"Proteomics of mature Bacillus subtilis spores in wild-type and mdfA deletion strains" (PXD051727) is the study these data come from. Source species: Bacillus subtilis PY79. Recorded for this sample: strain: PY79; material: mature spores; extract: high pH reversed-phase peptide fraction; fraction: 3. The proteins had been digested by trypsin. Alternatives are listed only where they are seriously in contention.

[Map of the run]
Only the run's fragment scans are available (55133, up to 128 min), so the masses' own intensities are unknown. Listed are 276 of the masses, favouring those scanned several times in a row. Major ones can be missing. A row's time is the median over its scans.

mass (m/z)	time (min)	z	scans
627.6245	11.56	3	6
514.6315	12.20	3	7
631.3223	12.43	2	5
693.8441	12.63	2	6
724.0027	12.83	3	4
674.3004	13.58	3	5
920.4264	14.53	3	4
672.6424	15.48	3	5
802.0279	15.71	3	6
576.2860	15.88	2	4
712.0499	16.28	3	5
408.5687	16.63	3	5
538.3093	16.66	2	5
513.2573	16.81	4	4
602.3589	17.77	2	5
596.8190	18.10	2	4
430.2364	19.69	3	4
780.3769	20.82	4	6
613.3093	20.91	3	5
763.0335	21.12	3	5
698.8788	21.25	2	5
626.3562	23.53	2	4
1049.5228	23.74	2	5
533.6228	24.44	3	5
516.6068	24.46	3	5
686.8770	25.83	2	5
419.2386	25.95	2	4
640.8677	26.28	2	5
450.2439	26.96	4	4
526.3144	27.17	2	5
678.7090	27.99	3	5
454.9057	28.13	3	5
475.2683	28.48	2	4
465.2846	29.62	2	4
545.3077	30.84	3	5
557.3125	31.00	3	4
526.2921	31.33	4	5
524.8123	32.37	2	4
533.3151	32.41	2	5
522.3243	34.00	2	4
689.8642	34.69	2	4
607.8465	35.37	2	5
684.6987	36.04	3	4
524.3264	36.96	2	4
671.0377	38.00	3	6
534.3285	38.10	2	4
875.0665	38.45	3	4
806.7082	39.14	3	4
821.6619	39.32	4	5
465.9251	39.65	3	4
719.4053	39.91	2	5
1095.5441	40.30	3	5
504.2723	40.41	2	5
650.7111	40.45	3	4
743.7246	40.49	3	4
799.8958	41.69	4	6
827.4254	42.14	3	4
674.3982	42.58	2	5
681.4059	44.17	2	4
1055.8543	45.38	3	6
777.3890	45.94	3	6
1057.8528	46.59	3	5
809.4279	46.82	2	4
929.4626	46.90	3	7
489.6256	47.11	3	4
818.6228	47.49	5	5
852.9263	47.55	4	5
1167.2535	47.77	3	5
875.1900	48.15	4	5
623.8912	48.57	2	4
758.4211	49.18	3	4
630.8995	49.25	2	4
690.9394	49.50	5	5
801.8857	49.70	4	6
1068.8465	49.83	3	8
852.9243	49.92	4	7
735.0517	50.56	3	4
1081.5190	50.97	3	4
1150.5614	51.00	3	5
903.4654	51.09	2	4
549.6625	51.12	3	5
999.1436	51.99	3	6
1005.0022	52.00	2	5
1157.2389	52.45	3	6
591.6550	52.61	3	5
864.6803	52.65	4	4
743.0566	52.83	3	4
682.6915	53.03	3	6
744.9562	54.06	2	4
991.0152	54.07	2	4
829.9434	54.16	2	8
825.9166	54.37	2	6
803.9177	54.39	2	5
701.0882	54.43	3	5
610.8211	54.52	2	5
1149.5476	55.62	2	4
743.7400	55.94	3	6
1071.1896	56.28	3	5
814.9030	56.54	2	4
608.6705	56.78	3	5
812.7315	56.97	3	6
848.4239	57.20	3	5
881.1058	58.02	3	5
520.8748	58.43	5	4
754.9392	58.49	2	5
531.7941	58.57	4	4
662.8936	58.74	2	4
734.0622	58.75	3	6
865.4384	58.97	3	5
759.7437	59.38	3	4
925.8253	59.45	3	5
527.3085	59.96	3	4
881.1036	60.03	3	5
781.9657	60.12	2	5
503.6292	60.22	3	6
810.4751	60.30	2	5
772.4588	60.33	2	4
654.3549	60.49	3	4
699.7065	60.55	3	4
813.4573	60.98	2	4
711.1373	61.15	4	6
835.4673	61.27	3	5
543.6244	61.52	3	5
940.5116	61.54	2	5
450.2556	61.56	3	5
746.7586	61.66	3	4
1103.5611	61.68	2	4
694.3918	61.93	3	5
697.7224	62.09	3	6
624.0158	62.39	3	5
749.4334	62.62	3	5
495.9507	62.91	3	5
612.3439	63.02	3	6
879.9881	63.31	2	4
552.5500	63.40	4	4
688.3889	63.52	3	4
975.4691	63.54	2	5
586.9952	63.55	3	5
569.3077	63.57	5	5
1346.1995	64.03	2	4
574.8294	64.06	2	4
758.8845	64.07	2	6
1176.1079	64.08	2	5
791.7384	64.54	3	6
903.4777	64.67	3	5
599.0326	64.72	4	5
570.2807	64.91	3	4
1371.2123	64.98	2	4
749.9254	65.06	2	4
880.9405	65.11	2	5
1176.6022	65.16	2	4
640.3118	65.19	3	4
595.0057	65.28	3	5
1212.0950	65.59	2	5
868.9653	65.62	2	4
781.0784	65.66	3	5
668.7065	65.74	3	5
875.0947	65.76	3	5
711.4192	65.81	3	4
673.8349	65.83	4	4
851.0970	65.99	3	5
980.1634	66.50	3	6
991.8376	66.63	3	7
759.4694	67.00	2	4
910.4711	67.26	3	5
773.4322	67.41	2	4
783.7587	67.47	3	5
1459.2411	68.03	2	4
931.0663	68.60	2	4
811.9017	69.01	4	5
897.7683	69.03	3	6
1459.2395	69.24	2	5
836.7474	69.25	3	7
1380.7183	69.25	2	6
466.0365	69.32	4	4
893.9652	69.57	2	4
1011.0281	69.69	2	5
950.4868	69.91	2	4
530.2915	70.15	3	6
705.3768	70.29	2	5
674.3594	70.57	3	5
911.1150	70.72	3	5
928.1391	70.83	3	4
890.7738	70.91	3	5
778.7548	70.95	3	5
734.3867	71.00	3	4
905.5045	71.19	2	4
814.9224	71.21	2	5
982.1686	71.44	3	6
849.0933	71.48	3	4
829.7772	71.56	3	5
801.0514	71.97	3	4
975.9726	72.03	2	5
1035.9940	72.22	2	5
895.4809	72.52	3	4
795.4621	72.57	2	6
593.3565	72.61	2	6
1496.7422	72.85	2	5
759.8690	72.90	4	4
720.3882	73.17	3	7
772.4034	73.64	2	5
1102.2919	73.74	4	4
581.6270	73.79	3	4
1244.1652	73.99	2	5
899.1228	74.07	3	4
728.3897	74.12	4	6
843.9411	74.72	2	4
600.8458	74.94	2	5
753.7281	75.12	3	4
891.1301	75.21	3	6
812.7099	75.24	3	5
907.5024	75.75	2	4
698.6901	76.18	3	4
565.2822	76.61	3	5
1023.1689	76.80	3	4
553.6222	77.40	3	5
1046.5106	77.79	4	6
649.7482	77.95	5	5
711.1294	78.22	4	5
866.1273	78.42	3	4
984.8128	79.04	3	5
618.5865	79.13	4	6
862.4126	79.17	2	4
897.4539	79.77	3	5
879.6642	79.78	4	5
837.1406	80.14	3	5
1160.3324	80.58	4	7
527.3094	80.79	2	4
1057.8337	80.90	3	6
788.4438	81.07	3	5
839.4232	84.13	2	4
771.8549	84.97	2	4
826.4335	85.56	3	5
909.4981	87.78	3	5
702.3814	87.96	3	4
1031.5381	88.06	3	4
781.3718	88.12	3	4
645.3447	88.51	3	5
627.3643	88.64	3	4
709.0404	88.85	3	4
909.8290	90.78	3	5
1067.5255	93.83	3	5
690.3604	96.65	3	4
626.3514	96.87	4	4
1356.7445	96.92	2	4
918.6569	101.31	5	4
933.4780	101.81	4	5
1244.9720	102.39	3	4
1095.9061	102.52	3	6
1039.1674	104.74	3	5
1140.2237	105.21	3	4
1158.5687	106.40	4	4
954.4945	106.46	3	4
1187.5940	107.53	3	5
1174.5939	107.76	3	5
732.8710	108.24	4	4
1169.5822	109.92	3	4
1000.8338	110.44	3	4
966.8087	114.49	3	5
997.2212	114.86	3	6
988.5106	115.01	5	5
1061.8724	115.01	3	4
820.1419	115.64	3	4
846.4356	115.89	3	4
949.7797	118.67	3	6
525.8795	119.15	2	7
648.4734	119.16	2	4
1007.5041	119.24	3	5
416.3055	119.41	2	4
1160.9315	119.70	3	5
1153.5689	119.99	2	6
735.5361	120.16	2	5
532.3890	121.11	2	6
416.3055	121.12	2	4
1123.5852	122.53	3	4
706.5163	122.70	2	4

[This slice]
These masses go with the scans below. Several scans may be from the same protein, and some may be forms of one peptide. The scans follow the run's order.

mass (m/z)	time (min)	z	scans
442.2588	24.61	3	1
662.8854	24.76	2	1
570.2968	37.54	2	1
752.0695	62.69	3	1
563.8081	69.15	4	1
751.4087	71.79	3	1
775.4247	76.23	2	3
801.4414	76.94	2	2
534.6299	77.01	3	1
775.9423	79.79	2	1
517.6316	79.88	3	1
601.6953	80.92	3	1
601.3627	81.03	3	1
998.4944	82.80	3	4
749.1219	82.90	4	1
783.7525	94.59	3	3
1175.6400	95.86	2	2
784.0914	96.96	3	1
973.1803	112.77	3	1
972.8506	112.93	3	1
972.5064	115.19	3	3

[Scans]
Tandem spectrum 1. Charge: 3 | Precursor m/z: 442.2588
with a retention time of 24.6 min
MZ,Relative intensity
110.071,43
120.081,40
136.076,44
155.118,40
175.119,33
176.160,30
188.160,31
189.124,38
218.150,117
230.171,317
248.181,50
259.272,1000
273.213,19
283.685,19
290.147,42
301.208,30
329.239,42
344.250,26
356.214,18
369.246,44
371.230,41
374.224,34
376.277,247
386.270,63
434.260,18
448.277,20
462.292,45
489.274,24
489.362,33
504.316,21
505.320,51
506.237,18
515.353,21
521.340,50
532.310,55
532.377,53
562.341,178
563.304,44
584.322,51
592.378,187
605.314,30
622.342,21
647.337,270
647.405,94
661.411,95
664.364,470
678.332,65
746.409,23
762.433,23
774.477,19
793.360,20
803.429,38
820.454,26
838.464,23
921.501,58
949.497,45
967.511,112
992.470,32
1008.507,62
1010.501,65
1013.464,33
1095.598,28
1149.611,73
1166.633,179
Fragment matches:
* 376.277 = y1 +K(tmt)
* 505.320 = y2 +E
* 562.341 = y3 +G
* 661.411 = y4 +V
* 386.270 = b1 +(tmt)-R
* 664.364 = b3 +YD
* 820.454 = b5 +VG
* 949.497 = b6 +E
* 532.310 = b2-17
* 647.337 = b3-17
* 746.409 = b4-17
* 803.429 = b5-17
* 521.340 = a2
* 921.501 = a6
* 136.076 = imm. Y
* 230.171 = intact tag
Ranked matches:
1. (tmt)-RYDVGEK(tmt) 0.99

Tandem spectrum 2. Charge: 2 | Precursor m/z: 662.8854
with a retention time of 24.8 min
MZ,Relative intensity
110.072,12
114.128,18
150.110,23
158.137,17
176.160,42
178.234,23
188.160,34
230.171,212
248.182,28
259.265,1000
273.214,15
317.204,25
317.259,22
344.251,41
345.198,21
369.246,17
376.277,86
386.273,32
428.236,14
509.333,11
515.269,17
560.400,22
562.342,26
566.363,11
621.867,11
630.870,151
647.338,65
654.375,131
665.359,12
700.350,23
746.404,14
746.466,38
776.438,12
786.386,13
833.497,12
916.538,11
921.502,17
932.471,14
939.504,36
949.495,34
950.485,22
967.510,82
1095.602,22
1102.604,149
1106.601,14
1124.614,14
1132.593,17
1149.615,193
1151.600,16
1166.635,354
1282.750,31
Same neutral mass as scan 1, in a different charge state and at about the same time. The peaks in common include that scan's b1, b6, y1 and y3.
Fragment matches:
* 376.277 = y1 +K(tmt)
* 562.342 = y3 +GE
* 776.438 = y5 +DV
* 939.504 = y6 +Y
* 386.273 = b1 +(tmt)-R
* 949.495 = b6
* 647.338 = b3-17
* 746.404 = b4-17
* 932.471 = b6-17
* 921.502 = a6
* 654.375 = parent-17^2
* 230.171 = intact tag
Ranked matches:
1. (tmt)-RYDVGEK(tmt) 0.90

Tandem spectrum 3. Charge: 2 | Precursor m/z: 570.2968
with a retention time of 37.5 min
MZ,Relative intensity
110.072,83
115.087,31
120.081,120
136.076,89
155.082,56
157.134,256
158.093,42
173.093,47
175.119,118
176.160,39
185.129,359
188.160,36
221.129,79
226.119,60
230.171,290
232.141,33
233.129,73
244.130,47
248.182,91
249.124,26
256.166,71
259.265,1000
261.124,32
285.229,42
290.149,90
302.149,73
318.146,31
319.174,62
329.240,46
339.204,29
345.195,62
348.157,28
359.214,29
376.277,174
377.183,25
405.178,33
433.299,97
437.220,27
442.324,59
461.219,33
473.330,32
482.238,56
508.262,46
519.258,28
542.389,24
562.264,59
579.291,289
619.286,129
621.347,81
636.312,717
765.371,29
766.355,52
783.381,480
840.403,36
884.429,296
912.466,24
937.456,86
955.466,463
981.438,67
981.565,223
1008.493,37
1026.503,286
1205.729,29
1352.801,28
Fragment matches:
* 175.119 = y1 +R
* 519.258 = y4 +TEN
* 345.195 = b1 +(tmt)-D
* 508.262 = b2 +Y
* 621.347 = b3 +L
* 158.093 = y1-17
* 136.076 = imm. Y
* 230.171 = intact tag
Ranked matches:
1. (tmt)-DYLTENR 0.30

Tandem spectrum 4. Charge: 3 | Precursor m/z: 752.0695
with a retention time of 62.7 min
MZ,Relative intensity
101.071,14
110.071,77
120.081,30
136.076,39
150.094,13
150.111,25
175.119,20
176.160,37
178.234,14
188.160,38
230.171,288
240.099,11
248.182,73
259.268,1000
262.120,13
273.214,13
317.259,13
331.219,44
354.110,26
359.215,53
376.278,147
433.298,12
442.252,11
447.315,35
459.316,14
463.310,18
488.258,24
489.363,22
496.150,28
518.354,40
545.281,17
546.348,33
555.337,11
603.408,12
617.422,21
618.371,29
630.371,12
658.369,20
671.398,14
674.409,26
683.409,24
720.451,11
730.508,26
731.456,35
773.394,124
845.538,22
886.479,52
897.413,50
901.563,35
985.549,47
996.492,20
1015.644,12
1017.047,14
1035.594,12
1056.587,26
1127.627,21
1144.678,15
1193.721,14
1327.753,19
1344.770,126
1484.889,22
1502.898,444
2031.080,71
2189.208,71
Fragment matches:
* 175.119 = y1 +R
* 897.413 = y7
* 331.219 = b1 +(tmt)-T
* 618.371 = b4 +LSS
* 731.456 = b5 +I
* 901.563 = b7 +IG
* 101.071 = imm. Q
* 110.071 = imm. H
* 230.171 = intact tag
Ranked matches:
1. (tmt)-TLSSIIGVQQ(deam)VPEEETHR picked at isotope +1 0.30
2. (tmt)-TLSSIIGVQ(deam)QVPEEETHR picked at isotope +1 0.30
3. (tmt)-TLSSIIGVQQVPEEETHR picked at isotope +2 0.10
Deamidation and a 13C precursor both add about 1 Da.

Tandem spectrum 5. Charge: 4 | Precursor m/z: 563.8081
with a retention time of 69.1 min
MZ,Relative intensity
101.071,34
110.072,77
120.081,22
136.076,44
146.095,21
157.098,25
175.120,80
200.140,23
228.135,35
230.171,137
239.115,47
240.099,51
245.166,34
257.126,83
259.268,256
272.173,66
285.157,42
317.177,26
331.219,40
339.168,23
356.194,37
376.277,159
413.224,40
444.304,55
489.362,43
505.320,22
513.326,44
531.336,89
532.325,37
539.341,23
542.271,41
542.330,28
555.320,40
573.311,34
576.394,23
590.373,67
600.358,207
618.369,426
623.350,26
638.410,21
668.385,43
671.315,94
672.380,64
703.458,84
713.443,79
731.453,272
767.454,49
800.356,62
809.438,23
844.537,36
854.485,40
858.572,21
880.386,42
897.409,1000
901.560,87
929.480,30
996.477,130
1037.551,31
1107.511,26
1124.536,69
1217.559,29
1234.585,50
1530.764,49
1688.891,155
Fragment matches:
* 175.120 = y1 +R
* 413.224 = y3 +TH
* 542.271 = y4 +E
* 671.315 = y5 +E
* 800.356 = y6 +E
* 897.409 = y7 +P
* 996.477 = y8 +V
* 1124.536 = y9 +Q
* 331.219 = b1 +(tmt)-T
* 444.304 = b2 +L
* 531.336 = b3 +S
* 618.369 = b4 +S
* 731.453 = b5 +I
* 844.537 = b6 +I
* 901.560 = b7 +G
* 880.386 = y7-17
* 1107.511 = y9-17
* 1234.585 = y10-18
* 513.326 = b3-18
* 600.358 = b4-18
* 713.443 = b5-18
* 590.373 = a4
* 703.458 = a5
* 157.098 = int(GV)
* 200.140 = int(VQ-28)
* 228.135 = int(VQ)
* 239.115 = int(TH)
* 257.126 = int(QQ)
* 285.157 = int(GVQ)
* 356.194 = int(VQQ)
* 101.071 = imm. Q
* 110.072 = imm. H
* 230.171 = intact tag
Ranked matches:
1. (tmt)-TLSSIIGVQQVPEEETHR 0.99

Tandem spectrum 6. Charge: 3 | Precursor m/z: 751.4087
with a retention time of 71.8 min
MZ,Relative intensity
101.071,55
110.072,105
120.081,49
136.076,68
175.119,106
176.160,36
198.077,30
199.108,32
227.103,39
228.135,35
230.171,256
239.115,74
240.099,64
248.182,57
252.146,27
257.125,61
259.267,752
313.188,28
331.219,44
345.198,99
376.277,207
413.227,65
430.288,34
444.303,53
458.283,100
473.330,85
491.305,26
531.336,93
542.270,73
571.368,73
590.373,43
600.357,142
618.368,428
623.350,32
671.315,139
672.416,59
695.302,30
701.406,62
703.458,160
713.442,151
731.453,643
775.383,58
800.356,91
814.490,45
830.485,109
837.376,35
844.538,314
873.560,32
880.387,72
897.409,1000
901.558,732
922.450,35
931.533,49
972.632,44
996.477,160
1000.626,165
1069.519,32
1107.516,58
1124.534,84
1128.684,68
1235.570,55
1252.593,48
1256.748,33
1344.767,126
The same neutral mass as scan 5, in a different charge state, but 3 min later. Shared peaks include scan 5's y1, y3, y4, y5, y6, y7, y8 and y9.
Fragment matches:
* 175.119 = y1 +R
* 413.227 = y3 +TH
* 542.270 = y4 +E
* 671.315 = y5 +E
* 800.356 = y6 +E
* 897.409 = y7 +P
* 996.477 = y8 +V
* 1124.534 = y9 +Q
* 1252.593 = y10 +Q
* 331.219 = b1 +(tmt)-T
* 444.303 = b2 +L
* 531.336 = b3 +S
* 618.368 = b4 +S
* 731.453 = b5 +I
* 844.538 = b6 +I
* 901.558 = b7 +G
* 1000.626 = b8 +V
* 1128.684 = b9 +Q
* 1256.748 = b10 +Q
* 880.387 = y7-17
* 1107.516 = y9-17
* 1235.570 = y10-17
* 600.357 = b4-18
* 713.442 = b5-18
* 590.373 = a4
* 703.458 = a5
* 873.560 = a7
* 972.632 = a8
* 199.108 = int(PE-28)
* 227.103 = int(PE)
* 228.135 = int(VQ)
* 239.115 = int(TH)
* 257.125 = int(QQ)
* 101.071 = imm. Q
* 110.072 = imm. H
* 230.171 = intact tag
Ranked matches:
1. (tmt)-TLSSIIGVQQVPEEETHR 0.99

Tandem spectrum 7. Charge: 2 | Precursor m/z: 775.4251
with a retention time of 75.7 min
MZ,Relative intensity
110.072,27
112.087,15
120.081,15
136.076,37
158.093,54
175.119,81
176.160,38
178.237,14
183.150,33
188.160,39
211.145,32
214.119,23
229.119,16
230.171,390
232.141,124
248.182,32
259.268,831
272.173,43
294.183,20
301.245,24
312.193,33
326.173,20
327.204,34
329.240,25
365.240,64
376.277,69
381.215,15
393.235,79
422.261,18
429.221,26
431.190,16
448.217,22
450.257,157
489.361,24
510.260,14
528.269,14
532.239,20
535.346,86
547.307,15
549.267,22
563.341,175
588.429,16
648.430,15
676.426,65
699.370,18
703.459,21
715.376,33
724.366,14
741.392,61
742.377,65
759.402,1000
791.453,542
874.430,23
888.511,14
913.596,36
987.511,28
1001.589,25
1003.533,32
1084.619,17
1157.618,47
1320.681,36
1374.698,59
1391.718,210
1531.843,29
Fragment matches:
* 175.119 = y1 +R
* 232.141 = y2 +G
* 448.217 = y4 +SE
* 549.267 = y5 +T
* 759.402 = y7 +PL
* 874.430 = y8 +D
* 987.511 = y9 +I
* 1157.618 = y11 +GI
* 393.235 = b1 +(tmt)-Y
* 450.257 = b2 +G
* 563.341 = b3 +I
* 676.426 = b4 +I
* 791.453 = b5 +D
* 888.511 = b6 +P
* 1001.589 = b7 +L
* 158.093 = y1-17
* 431.190 = y4-17
* 532.239 = y5-17
* 741.392 = y7-18
* 742.377 = y7-17
* 1084.619 = b8-18
* 365.240 = a1
* 422.261 = a2
* 535.346 = a3
* 648.430 = a4
* 183.150 = int(PL-28)
* 211.145 = int(PL)
* 229.119 = int(ID)
* 294.183 = int(PLT-18)
* 312.193 = int(PLT)
* 326.173 = int(IDP)
* 528.269 = int(PLTSE)
* 112.087 = imm. R-17
* 136.076 = imm. Y
* 230.171 = intact tag
Ranked matches:
1. (tmt)-YGIIDPLTSEGR 0.99

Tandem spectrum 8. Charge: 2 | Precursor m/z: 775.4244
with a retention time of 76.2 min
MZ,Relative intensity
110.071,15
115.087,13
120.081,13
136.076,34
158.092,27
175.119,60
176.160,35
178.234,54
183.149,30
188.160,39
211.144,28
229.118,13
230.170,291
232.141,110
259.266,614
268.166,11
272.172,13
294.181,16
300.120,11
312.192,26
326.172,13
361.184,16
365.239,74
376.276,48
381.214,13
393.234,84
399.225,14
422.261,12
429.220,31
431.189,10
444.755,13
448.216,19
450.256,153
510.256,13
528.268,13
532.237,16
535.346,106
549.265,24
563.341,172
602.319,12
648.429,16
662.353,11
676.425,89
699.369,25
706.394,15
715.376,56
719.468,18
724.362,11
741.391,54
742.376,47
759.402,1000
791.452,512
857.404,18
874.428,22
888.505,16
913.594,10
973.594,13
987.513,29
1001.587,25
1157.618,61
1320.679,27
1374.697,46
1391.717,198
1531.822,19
The same precursor as scan 7. The peaks in common include that scan's y1, y2, y4, y5, y7, y8, y9 and y11.
Fragment matches:
* 175.119 = y1 +R
* 232.141 = y2 +G
* 361.184 = y3 +E
* 448.216 = y4 +S
* 549.265 = y5 +T
* 662.353 = y6 +L
* 759.402 = y7 +P
* 874.428 = y8 +D
* 987.513 = y9 +I
* 1157.618 = y11 +GI
* 393.234 = b1 +(tmt)-Y
* 450.256 = b2 +G
* 563.341 = b3 +I
* 676.425 = b4 +I
* 791.452 = b5 +D
* 888.505 = b6 +P
* 1001.587 = b7 +L
* 158.092 = y1-17
* 431.189 = y4-17
* 532.237 = y5-17
* 741.391 = y7-18
* 742.376 = y7-17
* 857.404 = y8-17
* 365.239 = a1
* 422.261 = a2
* 535.346 = a3
* 648.429 = a4
* 973.594 = a7
* 183.149 = int(PL-28)
* 211.144 = int(PL)
* 229.118 = int(ID)
* 294.181 = int(PLT-18)
* 312.192 = int(PLT)
* 326.172 = int(IDP)
* 399.225 = int(GIID)
* 528.268 = int(PLTSE)
* 136.076 = imm. Y
* 230.170 = intact tag
Ranked matches:
1. (tmt)-YGIIDPLTSEGR 0.99

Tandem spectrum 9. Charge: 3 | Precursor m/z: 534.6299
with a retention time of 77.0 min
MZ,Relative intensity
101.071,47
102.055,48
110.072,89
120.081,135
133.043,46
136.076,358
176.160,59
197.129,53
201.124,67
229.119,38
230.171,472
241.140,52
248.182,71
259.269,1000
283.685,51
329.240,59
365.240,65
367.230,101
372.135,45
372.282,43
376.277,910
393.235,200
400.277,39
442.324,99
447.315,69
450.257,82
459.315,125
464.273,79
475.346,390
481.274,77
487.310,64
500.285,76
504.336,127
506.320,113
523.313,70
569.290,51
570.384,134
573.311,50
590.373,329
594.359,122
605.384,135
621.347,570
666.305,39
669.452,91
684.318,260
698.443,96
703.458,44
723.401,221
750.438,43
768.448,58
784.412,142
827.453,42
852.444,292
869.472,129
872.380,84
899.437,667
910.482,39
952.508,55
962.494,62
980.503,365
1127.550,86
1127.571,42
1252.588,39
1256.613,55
Fragment matches:
* 376.277 = y1 +K(tmt)
* 475.346 = y2 +V
* 590.373 = y3 +D
* 703.458 = y4 +L
* 393.235 = b1 +(tmt)-Y
* 506.320 = b2 +I
* 621.347 = b3 +D
* 784.412 = b4 +Y
* 899.437 = b5 +D
* 1127.550 = b7 +LD
* 365.240 = a1
* 136.076 = imm. Y
* 230.171 = intact tag
Ranked matches:
1. (tmt)-YIDYDLDVK(tmt) 0.99

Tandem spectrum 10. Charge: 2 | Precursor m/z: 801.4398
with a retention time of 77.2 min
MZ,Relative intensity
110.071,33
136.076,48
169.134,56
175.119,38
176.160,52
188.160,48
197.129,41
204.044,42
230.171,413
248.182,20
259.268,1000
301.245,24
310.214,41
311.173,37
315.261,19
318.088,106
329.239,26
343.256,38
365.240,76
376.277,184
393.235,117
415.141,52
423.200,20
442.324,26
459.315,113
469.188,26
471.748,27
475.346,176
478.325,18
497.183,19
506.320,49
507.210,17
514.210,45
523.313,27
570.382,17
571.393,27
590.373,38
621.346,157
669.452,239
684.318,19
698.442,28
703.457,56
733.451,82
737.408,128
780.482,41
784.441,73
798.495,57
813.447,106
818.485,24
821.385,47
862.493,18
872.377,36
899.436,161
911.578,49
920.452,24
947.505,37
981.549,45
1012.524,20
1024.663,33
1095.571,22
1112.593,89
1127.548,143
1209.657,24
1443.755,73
The same neutral mass as scan 9, at another charge and at about the same time. The peaks in common include that scan's b2, b3, b5, b7, y1, y2, y3 and y4.
Fragment matches:
* 376.277 = y1 +K(tmt)
* 475.346 = y2 +V
* 590.373 = y3 +D
* 703.457 = y4 +L
* 818.485 = y5 +D
* 981.549 = y6 +Y
* 1209.657 = y8 +ID
* 393.235 = b1 +(tmt)-Y
* 506.320 = b2 +I
* 621.346 = b3 +D
* 899.436 = b5 +YD
* 1012.524 = b6 +L
* 1127.548 = b7 +D
* 365.240 = a1
* 478.325 = a2
* 507.210 = int(IDYD)
* 136.076 = imm. Y
* 230.171 = intact tag
Ranked matches:
1. (tmt)-YIDYDLDVK(tmt) 0.90

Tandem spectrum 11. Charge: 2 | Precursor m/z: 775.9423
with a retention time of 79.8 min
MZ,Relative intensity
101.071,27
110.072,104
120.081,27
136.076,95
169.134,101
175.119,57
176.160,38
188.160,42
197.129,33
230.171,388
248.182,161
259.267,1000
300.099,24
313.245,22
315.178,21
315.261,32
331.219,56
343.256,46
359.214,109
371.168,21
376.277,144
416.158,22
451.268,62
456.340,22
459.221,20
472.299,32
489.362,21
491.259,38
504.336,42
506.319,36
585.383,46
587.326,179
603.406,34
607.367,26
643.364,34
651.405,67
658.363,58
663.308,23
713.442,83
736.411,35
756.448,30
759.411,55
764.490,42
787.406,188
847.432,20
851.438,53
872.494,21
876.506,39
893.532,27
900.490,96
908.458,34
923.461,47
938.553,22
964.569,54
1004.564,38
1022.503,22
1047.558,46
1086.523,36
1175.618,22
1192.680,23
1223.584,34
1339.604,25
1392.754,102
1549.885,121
Fragment matches:
* 376.277 = y1 +K(tmt)
* 504.336 = y2 +Q
* 651.405 = y3 +F
* 764.490 = y4 +L
* 893.532 = y5 +E
* 964.569 = y6 +A
* 1192.680 = y8 +LD
* 359.214 = b1 +(tmt)-E
* 472.299 = b2 +L
* 587.326 = b3 +D
* 658.363 = b4 +A
* 787.406 = b5 +E
* 900.490 = b6 +L
* 1047.558 = b7 +F
* 1175.618 = b8 +Q
* 876.506 = y5-17
* 331.219 = a1
* 759.411 = a5
* 872.494 = a6
* 101.071 = imm. Q
* 120.081 = imm. F
* 230.171 = intact tag
Ranked matches:
1. (tmt)-ELDAELFQK(tmt) 0.99

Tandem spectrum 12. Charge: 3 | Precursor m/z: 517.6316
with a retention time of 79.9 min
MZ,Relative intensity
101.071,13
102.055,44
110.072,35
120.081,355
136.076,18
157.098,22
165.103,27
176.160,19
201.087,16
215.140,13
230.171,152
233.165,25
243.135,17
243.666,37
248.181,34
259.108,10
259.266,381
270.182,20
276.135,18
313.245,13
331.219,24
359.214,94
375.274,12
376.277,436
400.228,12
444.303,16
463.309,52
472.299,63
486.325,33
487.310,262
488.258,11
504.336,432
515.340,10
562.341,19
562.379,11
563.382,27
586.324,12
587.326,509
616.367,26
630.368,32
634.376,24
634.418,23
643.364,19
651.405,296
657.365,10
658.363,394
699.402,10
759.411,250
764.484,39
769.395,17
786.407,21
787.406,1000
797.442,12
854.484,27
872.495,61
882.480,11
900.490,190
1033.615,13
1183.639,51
The same neutral mass as scan 11, in a different charge state and at about the same time. The peaks in common include scan 11's b3, b4, b5, b6, y1, y2, y3 and y4.
Fragment matches:
* 376.277 = y1 +K(tmt)
* 504.336 = y2 +Q
* 651.405 = y3 +F
* 764.484 = y4 +L
* 359.214 = b1 +(tmt)-E
* 472.299 = b2 +L
* 587.326 = b3 +D
* 658.363 = b4 +A
* 787.406 = b5 +E
* 900.490 = b6 +L
* 486.325 = y2-18
* 487.310 = y2-17
* 634.376 = y3-17
* 769.395 = b5-18
* 882.480 = b6-18
* 331.219 = a1
* 444.303 = a2
* 630.368 = a4
* 759.411 = a5
* 872.495 = a6
* 201.087 = int(AE)
* 215.140 = int(EL-28)
* 243.135 = int(EL)
* 276.135 = int(FQ)
* 101.071 = imm. Q
* 102.055 = imm. E
* 120.081 = imm. F
* 230.171 = intact tag
Ranked matches:
1. (tmt)-ELDAELFQK(tmt) 0.99

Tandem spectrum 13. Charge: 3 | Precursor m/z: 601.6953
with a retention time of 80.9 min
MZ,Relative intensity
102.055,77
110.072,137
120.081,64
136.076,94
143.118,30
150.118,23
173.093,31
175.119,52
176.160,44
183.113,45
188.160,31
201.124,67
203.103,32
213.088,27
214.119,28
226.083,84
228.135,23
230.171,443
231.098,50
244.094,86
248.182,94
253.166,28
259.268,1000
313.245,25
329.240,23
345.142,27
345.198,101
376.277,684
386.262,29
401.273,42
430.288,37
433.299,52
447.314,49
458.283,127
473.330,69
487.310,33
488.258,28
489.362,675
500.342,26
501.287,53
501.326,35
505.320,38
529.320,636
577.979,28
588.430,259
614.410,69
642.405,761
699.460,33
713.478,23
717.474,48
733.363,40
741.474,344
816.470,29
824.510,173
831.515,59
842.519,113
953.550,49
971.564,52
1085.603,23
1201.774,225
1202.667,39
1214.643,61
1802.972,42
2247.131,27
Fragment matches:
* 376.277 = y1 +K(tmt)
* 489.362 = y2 +I
* 588.430 = y3 +V
* 717.474 = y4 +E
* 831.515 = y5 +N
* 345.198 = b1 +(tmt)-D
* 458.283 = b2 +I
* 529.320 = b3 +A
* 642.405 = b4 +I
* 741.474 = b5 +V
* 842.519 = b6 +T
* 971.564 = b7 +E
* 1085.603 = b8 +N
* 1214.643 = b9 +E
* 699.460 = y4-18
* 824.510 = b6-18
* 953.550 = b7-18
* 430.288 = a2
* 501.326 = a3
* 614.410 = a4
* 713.478 = a5
* 183.113 = int(VT-18)
* 201.124 = int(VT)
* 203.103 = int(TE-28)
* 213.088 = int(TE-18)
* 226.083 = int(EN-18)
* 231.098 = int(TE)
* 244.094 = int(EN)
* 345.142 = int(TEN)
* 102.055 = imm. E
* 230.171 = intact tag
Ranked matches:
1. (tmt)-DIAIVTENEVIK(tmt) picked at isotope +1 0.99

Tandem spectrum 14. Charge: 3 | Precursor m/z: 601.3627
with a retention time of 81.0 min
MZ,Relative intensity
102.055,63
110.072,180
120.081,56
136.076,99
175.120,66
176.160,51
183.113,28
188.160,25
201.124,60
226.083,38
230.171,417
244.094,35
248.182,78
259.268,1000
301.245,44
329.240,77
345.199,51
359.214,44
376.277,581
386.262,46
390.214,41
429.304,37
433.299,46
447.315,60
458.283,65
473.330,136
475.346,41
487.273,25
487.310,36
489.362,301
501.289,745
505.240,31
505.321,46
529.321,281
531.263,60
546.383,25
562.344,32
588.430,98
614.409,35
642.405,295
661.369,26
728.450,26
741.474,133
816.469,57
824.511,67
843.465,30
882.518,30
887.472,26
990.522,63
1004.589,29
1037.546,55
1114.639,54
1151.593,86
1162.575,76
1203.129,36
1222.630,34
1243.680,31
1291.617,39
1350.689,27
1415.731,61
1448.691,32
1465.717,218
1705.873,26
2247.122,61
Fragment matches:
* 376.277 = y1 +K(tmt)
* 489.362 = y2 +I
* 588.430 = y3 +V
* 345.199 = b1 +(tmt)-D
* 458.283 = b2 +I
* 529.321 = b3 +A
* 642.405 = b4 +I
* 741.474 = b5 +V
* 824.511 = b6-18
* 614.409 = a4
* 102.055 = imm. E
* 230.171 = intact tag
Ranked matches:
1. (tmt)-DIAIVTENEVIK(tmt) 0.99

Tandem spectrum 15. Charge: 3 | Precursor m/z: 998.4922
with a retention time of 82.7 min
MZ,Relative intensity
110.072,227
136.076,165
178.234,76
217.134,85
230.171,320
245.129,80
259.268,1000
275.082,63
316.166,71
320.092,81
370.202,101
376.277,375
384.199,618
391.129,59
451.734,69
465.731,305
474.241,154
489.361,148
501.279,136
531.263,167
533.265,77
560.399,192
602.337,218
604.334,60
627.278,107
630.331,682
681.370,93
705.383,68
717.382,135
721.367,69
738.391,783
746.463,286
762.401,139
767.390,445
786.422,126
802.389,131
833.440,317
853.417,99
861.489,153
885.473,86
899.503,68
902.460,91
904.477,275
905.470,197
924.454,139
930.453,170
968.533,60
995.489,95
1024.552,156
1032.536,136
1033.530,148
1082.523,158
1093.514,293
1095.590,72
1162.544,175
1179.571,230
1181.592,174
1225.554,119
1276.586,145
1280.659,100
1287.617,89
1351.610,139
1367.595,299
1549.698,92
Fragment matches:
* 376.277 = y1 +K(tmt)
* 489.361 = y2 +I
* 560.399 = y3 +A
* 746.463 = y5 +GE
* 861.489 = y6 +D
* 1024.552 = y7 +Y
* 1095.590 = y8 +A
* 474.241 = b2 +(tmt)-ED
* 531.263 = b3 +G
* 630.331 = b4 +V
* 767.390 = b5 +H
* 384.199 = b5^2
* 930.453 = b6 +Y
* 465.731 = b6^2
* 1093.514 = b7 +Y
* 627.278 = b8^2 +C(cam)
* 1367.595 = b9 +N
* 1549.698 = b11-18
* 602.337 = a4
* 902.460 = a6
* 217.134 = int(PF-28)
* 245.129 = int(PF)
* 275.082 = int(C(cam)N)
* 316.166 = int(PFA)
* 110.072 = imm. H
* 136.076 = imm. Y
* 230.171 = intact tag
Ranked matches:
1. (tmt)-EDGVHYYC(cam)NISSPFAYDGEAIK(tmt) 0.90

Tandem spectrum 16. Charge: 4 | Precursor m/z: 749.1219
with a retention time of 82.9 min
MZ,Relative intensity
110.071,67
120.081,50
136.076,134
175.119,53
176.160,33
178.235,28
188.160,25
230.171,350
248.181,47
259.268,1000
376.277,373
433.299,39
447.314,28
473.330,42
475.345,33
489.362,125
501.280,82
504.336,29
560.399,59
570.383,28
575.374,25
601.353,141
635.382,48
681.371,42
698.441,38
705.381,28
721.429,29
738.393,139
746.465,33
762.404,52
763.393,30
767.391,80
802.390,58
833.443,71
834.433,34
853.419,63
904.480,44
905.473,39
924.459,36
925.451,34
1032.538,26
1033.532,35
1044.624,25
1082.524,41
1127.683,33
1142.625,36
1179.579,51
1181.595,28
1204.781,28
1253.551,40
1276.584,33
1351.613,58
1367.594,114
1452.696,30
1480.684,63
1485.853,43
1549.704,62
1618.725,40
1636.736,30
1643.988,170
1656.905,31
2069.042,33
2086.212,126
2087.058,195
Same neutral mass as scan 15, at another charge and at about the same time. Recurring here: scan 15's b5, b9, y1, y2, y3 and y5.
Fragment matches:
* 376.277 = y1 +K(tmt)
* 489.362 = y2 +I
* 560.399 = y3 +A
* 746.465 = y5 +GE
* 767.391 = b5
* 1253.551 = b8 +YYC(cam)
* 1367.594 = b9 +N
* 1480.684 = b10 +I
* 1549.704 = b11-18
* 1636.736 = b12-18
* 110.071 = imm. H
* 120.081 = imm. F
* 136.076 = imm. Y
* 230.171 = intact tag
Ranked matches:
1. (tmt)-EDGVHYYC(cam)NISSPFAYDGEAIK(tmt) 0.90

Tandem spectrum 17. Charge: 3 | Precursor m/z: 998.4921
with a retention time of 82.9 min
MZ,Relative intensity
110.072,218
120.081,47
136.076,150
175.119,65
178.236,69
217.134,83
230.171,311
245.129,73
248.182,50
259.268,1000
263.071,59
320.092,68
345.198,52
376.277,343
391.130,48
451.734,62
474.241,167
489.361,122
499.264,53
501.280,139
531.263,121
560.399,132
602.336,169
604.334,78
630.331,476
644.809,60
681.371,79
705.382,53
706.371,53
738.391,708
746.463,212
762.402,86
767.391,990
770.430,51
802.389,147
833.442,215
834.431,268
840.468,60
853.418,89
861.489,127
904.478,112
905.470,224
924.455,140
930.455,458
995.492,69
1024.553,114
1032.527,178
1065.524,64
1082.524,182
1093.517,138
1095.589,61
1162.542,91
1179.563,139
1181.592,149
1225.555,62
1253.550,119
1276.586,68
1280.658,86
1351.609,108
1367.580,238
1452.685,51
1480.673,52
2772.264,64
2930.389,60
Same precursor as scan 15 and at about the same time. Recurring here: scan 15's b9, y1, y2, y3, y5, y6, y7 and y8.
Fragment matches:
* 376.277 = y1 +K(tmt)
* 489.361 = y2 +I
* 560.399 = y3 +A
* 746.463 = y5 +GE
* 861.489 = y6 +D
* 1024.553 = y7 +Y
* 1095.589 = y8 +A
* 474.241 = b2 +(tmt)-ED
* 531.263 = b3 +G
* 630.331 = b4 +V
* 767.391 = b5 +H
* 930.455 = b6 +Y
* 1093.517 = b7 +Y
* 1253.550 = b8 +C(cam)
* 1367.580 = b9 +N
* 1480.673 = b10 +I
* 602.336 = a4
* 1065.524 = a7
* 1225.555 = a8
* 1452.685 = a10
* 217.134 = int(PF-28)
* 245.129 = int(PF)
* 110.072 = imm. H
* 120.081 = imm. F
* 136.076 = imm. Y
* 230.171 = intact tag
Ranked matches:
1. (tmt)-EDGVHYYC(cam)NISSPFAYDGEAIK(tmt) 0.90

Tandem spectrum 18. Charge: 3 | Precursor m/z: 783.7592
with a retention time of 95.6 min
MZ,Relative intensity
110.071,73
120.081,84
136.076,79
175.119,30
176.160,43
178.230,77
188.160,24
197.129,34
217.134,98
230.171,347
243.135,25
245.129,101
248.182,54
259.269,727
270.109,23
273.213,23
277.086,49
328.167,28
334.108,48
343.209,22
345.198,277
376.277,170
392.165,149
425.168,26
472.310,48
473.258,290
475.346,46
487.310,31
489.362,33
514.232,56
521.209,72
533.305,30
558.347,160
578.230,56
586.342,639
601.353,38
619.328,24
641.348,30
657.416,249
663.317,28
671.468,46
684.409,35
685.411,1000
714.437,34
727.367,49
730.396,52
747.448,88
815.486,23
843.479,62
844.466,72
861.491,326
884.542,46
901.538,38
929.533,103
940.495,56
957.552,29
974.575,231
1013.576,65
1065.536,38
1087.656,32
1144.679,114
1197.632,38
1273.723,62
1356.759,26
Fragment matches:
* 747.448 = y4
* 861.491 = y5 +N
* 974.575 = y6 +L
* 1087.656 = y7 +L
* 1144.679 = y8 +G
* 1273.723 = y9 +E
* 345.198 = b1 +(tmt)-D
* 473.258 = b2 +Q
* 586.342 = b3 +L
* 685.411 = b4 +V
* 929.533 = b6 +PF
* 243.135 = y2-18
* 843.479 = y5-18
* 844.466 = y5-17
* 957.552 = y6-17
* 1356.759 = y10-64
* 558.347 = a3
* 657.416 = a4
* 901.538 = a6
* 197.129 = int(VP)
* 217.134 = int(PF-28)
* 245.129 = int(PF)
* 277.086 = int(M(ox)E)
* 334.108 = int(M(ox)EG)
* 392.165 = int(PFM(ox))
* 472.310 = int(NK(tmt))
* 487.310 = int(K(tmt)E)
* 521.209 = int(PFM(ox)E)
* 578.230 = int(PFM(ox)EG)
* 601.353 = int(NK(tmt)E)
* 714.437 = int(LNK(tmt)E)
* 730.396 = int(NK(tmt)EE)
* 120.081 = imm. F
* 230.171 = intact tag
Ranked matches:
1. (tmt)-DQLVPFM(ox)EGLLNK(tmt)EEI 0.90

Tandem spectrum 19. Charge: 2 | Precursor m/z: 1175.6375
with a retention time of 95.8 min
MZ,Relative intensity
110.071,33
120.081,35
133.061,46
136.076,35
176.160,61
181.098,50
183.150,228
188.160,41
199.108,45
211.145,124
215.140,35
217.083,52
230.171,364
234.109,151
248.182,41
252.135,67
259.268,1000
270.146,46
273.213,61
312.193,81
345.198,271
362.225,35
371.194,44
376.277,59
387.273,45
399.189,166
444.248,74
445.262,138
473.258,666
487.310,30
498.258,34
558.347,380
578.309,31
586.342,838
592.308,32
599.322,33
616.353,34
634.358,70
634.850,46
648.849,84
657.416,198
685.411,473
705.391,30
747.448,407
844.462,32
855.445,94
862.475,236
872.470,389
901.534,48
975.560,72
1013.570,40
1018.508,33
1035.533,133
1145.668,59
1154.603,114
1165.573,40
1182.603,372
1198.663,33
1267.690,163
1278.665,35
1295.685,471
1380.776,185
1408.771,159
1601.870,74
Compared with scan 18, this peptide measures about 1.00 Da heavier. Shared peaks include that scan's b1, b2, b3, b4 and y4. Moved by the same mass: scan 18's y6 to 975.560, y8 to 1145.668.
Fragment matches:
* 747.448 = y4
* 862.475 = y5 +N(deam)
* 975.560 = y6 +L
* 1145.668 = y8 +GL
* 345.198 = b1 +(tmt)-D
* 473.258 = b2 +Q
* 586.342 = b3 +L
* 685.411 = b4 +V
* 844.462 = y5-18
* 1601.870 = y12-64
* 445.262 = a2
* 558.347 = a3
* 657.416 = a4
* 616.353 = int(K(tmt)EE)
* 120.081 = imm. F
* 230.171 = intact tag
Ranked matches:
1. (tmt)-DQLVPFM(ox)EGLLN(deam)K(tmt)EEI 0.99

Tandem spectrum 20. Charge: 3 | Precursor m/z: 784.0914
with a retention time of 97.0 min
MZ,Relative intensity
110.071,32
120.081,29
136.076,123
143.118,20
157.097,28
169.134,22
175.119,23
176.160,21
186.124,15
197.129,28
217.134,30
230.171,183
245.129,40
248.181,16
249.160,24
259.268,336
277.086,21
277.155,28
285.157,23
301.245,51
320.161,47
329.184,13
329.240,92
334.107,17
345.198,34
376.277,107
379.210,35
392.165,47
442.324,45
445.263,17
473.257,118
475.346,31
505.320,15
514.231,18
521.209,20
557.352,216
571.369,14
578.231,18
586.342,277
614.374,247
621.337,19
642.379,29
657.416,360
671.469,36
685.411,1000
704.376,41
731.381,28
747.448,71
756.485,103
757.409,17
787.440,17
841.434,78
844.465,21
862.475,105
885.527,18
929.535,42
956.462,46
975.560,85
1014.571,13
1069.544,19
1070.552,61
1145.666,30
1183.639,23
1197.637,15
The same neutral mass as scan 19, in a different charge state. Shared peaks include scan 19's b1, b2, b3, b4, y4, y5, y6 and y8.
Fragment matches:
* 747.448 = y4
* 862.475 = y5 +N(deam)
* 975.560 = y6 +L
* 1145.666 = y8 +GL
* 345.198 = b1 +(tmt)-D
* 473.257 = b2 +Q
* 586.342 = b3 +L
* 685.411 = b4 +V
* 929.535 = b6 +PF
* 844.465 = y5-18
* 445.263 = a2
* 657.416 = a4
* 334.107 = int(M(ox)EG)
* 392.165 = int(PFM(ox))
* 521.209 = int(PFM(ox)E)
* 578.231 = int(PFM(ox)EG)
* 731.381 = int(N(deam)K(tmt)EE)
* 120.081 = imm. F
* 230.171 = intact tag
Ranked matches:
1. (tmt)-DQLVPFM(ox)EGLLN(deam)K(tmt)EEI 0.99

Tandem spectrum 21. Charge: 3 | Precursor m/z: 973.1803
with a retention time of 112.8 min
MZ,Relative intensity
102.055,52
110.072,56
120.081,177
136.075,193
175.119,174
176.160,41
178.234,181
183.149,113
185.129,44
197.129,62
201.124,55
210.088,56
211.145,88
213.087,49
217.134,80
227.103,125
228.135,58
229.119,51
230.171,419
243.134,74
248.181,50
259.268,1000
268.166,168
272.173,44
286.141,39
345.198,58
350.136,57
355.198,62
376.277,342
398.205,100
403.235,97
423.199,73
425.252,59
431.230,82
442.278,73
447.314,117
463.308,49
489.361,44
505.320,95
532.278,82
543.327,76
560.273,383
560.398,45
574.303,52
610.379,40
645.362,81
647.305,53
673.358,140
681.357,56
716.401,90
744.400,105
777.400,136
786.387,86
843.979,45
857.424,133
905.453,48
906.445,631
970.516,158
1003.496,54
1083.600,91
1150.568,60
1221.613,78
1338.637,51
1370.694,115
Fragment matches:
* 175.119 = y1 +R
* 442.278 = y4 +PGL
* 543.327 = y5 +T
* 1370.694 = y13
* 345.198 = b1 +(tmt)-N(deam)
* 777.400 = b5
* 906.445 = b6 +E
* 1003.496 = b7 +P
* 1150.568 = b8 +F
* 1221.613 = b9 +A
* 425.252 = y4-17
* 268.166 = int(PGL)
* 286.141 = int(IGD)
* 102.055 = imm. E
* 120.081 = imm. F
* 230.171 = intact tag
Ranked matches:
1. (tmt)-N(deam)FIGDEPFAVLLGDDIVQAETPGLR picked at isotope +1 0.85

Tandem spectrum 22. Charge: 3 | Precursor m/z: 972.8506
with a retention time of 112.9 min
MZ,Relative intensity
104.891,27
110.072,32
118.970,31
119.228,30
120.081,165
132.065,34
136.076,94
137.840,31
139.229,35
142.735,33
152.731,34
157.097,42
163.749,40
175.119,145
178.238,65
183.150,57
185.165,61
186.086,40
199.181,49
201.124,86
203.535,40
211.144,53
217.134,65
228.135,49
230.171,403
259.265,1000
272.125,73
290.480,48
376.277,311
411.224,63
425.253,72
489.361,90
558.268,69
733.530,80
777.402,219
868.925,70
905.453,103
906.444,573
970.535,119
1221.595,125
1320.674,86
Fragment matches:
* 175.119 = y1 +R
* 970.535 = y9
* 777.402 = b5
* 906.444 = b6 +E
* 1221.595 = b9 +PFA
* 1320.674 = b10 +V
* 425.253 = y4-17
* 120.081 = imm. F
* 230.171 = intact tag
Ranked matches:
1. (tmt)-N(deam)FIGDEPFAVLLGDDIVQAETPGLR 0.70

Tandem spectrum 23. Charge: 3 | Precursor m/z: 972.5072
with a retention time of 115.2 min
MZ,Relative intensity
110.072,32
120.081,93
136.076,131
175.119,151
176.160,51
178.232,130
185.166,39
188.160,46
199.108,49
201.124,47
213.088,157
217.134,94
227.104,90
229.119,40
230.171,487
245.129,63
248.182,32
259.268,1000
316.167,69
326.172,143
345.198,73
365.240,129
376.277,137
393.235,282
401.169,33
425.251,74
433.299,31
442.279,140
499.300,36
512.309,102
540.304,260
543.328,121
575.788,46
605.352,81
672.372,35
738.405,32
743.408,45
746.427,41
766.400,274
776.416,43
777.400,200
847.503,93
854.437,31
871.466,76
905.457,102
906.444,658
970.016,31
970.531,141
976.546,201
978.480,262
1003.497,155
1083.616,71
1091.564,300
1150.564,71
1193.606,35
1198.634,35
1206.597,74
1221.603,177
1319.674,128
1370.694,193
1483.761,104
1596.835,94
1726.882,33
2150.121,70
Fragment matches:
* 175.119 = y1 +R
* 442.279 = y4 +PGL
* 543.328 = y5 +T
* 672.372 = y6 +E
* 743.408 = y7 +A
* 871.466 = y8 +Q
* 970.531 = y9 +V
* 1083.616 = y10 +I
* 1198.634 = y11 +D
* 1370.694 = y13 +GD
* 1483.761 = y14 +L
* 776.416 = b5
* 905.457 = b6 +E
* 1319.674 = b10
* 425.251 = y4-17
* 854.437 = y8-17
* 316.167 = int(PFA)
* 401.169 = int(LGDD)
* 120.081 = imm. F
* 230.171 = intact tag
Ranked matches:
1. (tmt)-NFIGDEPFAVLLGDDIVQAETPGLR 0.90

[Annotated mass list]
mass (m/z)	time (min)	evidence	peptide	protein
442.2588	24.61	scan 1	(tmt)-RYDVGEK(tmt)	gtaB
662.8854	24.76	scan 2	(tmt)-RYDVGEK(tmt)	gtaB
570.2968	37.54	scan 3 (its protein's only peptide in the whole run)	(tmt)-DYLTENR (only a guess)	Spore coat polysaccharide biosynthesis protein spsF (A0AAP1E4I2), if the peptide is right (rests on one peptide)
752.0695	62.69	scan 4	(tmt)-TLSSIIGVQQ(deam)VPEEETHR picked at isotope +1 (only a guess)	gtaB, if the peptide is right
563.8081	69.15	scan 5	(tmt)-TLSSIIGVQQVPEEETHR	gtaB
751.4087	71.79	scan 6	(tmt)-TLSSIIGVQQVPEEETHR	gtaB
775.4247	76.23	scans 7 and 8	(tmt)-YGIIDPLTSEGR	gtaB
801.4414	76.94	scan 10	(tmt)-YIDYDLDVK(tmt)	ygaC
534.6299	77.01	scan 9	(tmt)-YIDYDLDVK(tmt)	ygaC
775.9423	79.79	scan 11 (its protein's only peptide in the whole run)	(tmt)-ELDAELFQK(tmt)	malR (rests on one peptide)
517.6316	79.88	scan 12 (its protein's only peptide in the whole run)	(tmt)-ELDAELFQK(tmt)	malR (rests on one peptide)
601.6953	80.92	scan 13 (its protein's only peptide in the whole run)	(tmt)-DIAIVTENEVIK(tmt) picked at isotope +1	nagA (rests on one peptide)
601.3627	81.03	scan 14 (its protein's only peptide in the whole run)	(tmt)-DIAIVTENEVIK(tmt)	nagA (rests on one peptide)
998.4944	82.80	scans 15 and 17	(tmt)-EDGVHYYC(cam)NISSPFAYDGEAIK(tmt)	ygaC
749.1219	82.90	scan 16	(tmt)-EDGVHYYC(cam)NISSPFAYDGEAIK(tmt)	ygaC
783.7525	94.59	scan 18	(tmt)-DQLVPFM(ox)EGLLNK(tmt)EEI	gtaB
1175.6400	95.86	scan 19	(tmt)-DQLVPFM(ox)EGLLN(deam)K(tmt)EEI	gtaB
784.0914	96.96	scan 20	(tmt)-DQLVPFM(ox)EGLLN(deam)K(tmt)EEI	gtaB
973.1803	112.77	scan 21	(tmt)-N(deam)FIGDEPFAVLLGDDIVQAETPGLR picked at isotope +1	gtaB
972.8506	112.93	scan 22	(tmt)-N(deam)FIGDEPFAVLLGDDIVQAETPGLR (uncertain)	gtaB, if the peptide is right
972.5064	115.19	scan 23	(tmt)-NFIGDEPFAVLLGDDIVQAETPGLR	gtaB

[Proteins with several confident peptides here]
- Scans 1, 2, 5, 6, 7, 8, 18, 19, 20, 21 and 23: 5 peptides of UTP--glucose-1-phosphate uridylyltransferase (gtaB, Q05852). These scans cover residues 119-143, 152-181, 252-258 and 277-292 of its 292 residues. Scans 4 and 22 may belong here too.
- Scans 9, 10, 15, 16 and 17: 2 peptides of Nucleoside triphosphate/diphosphate phosphatase (ygaC, Q796Z1). These scans cover residues 79-109 of its 176 residues.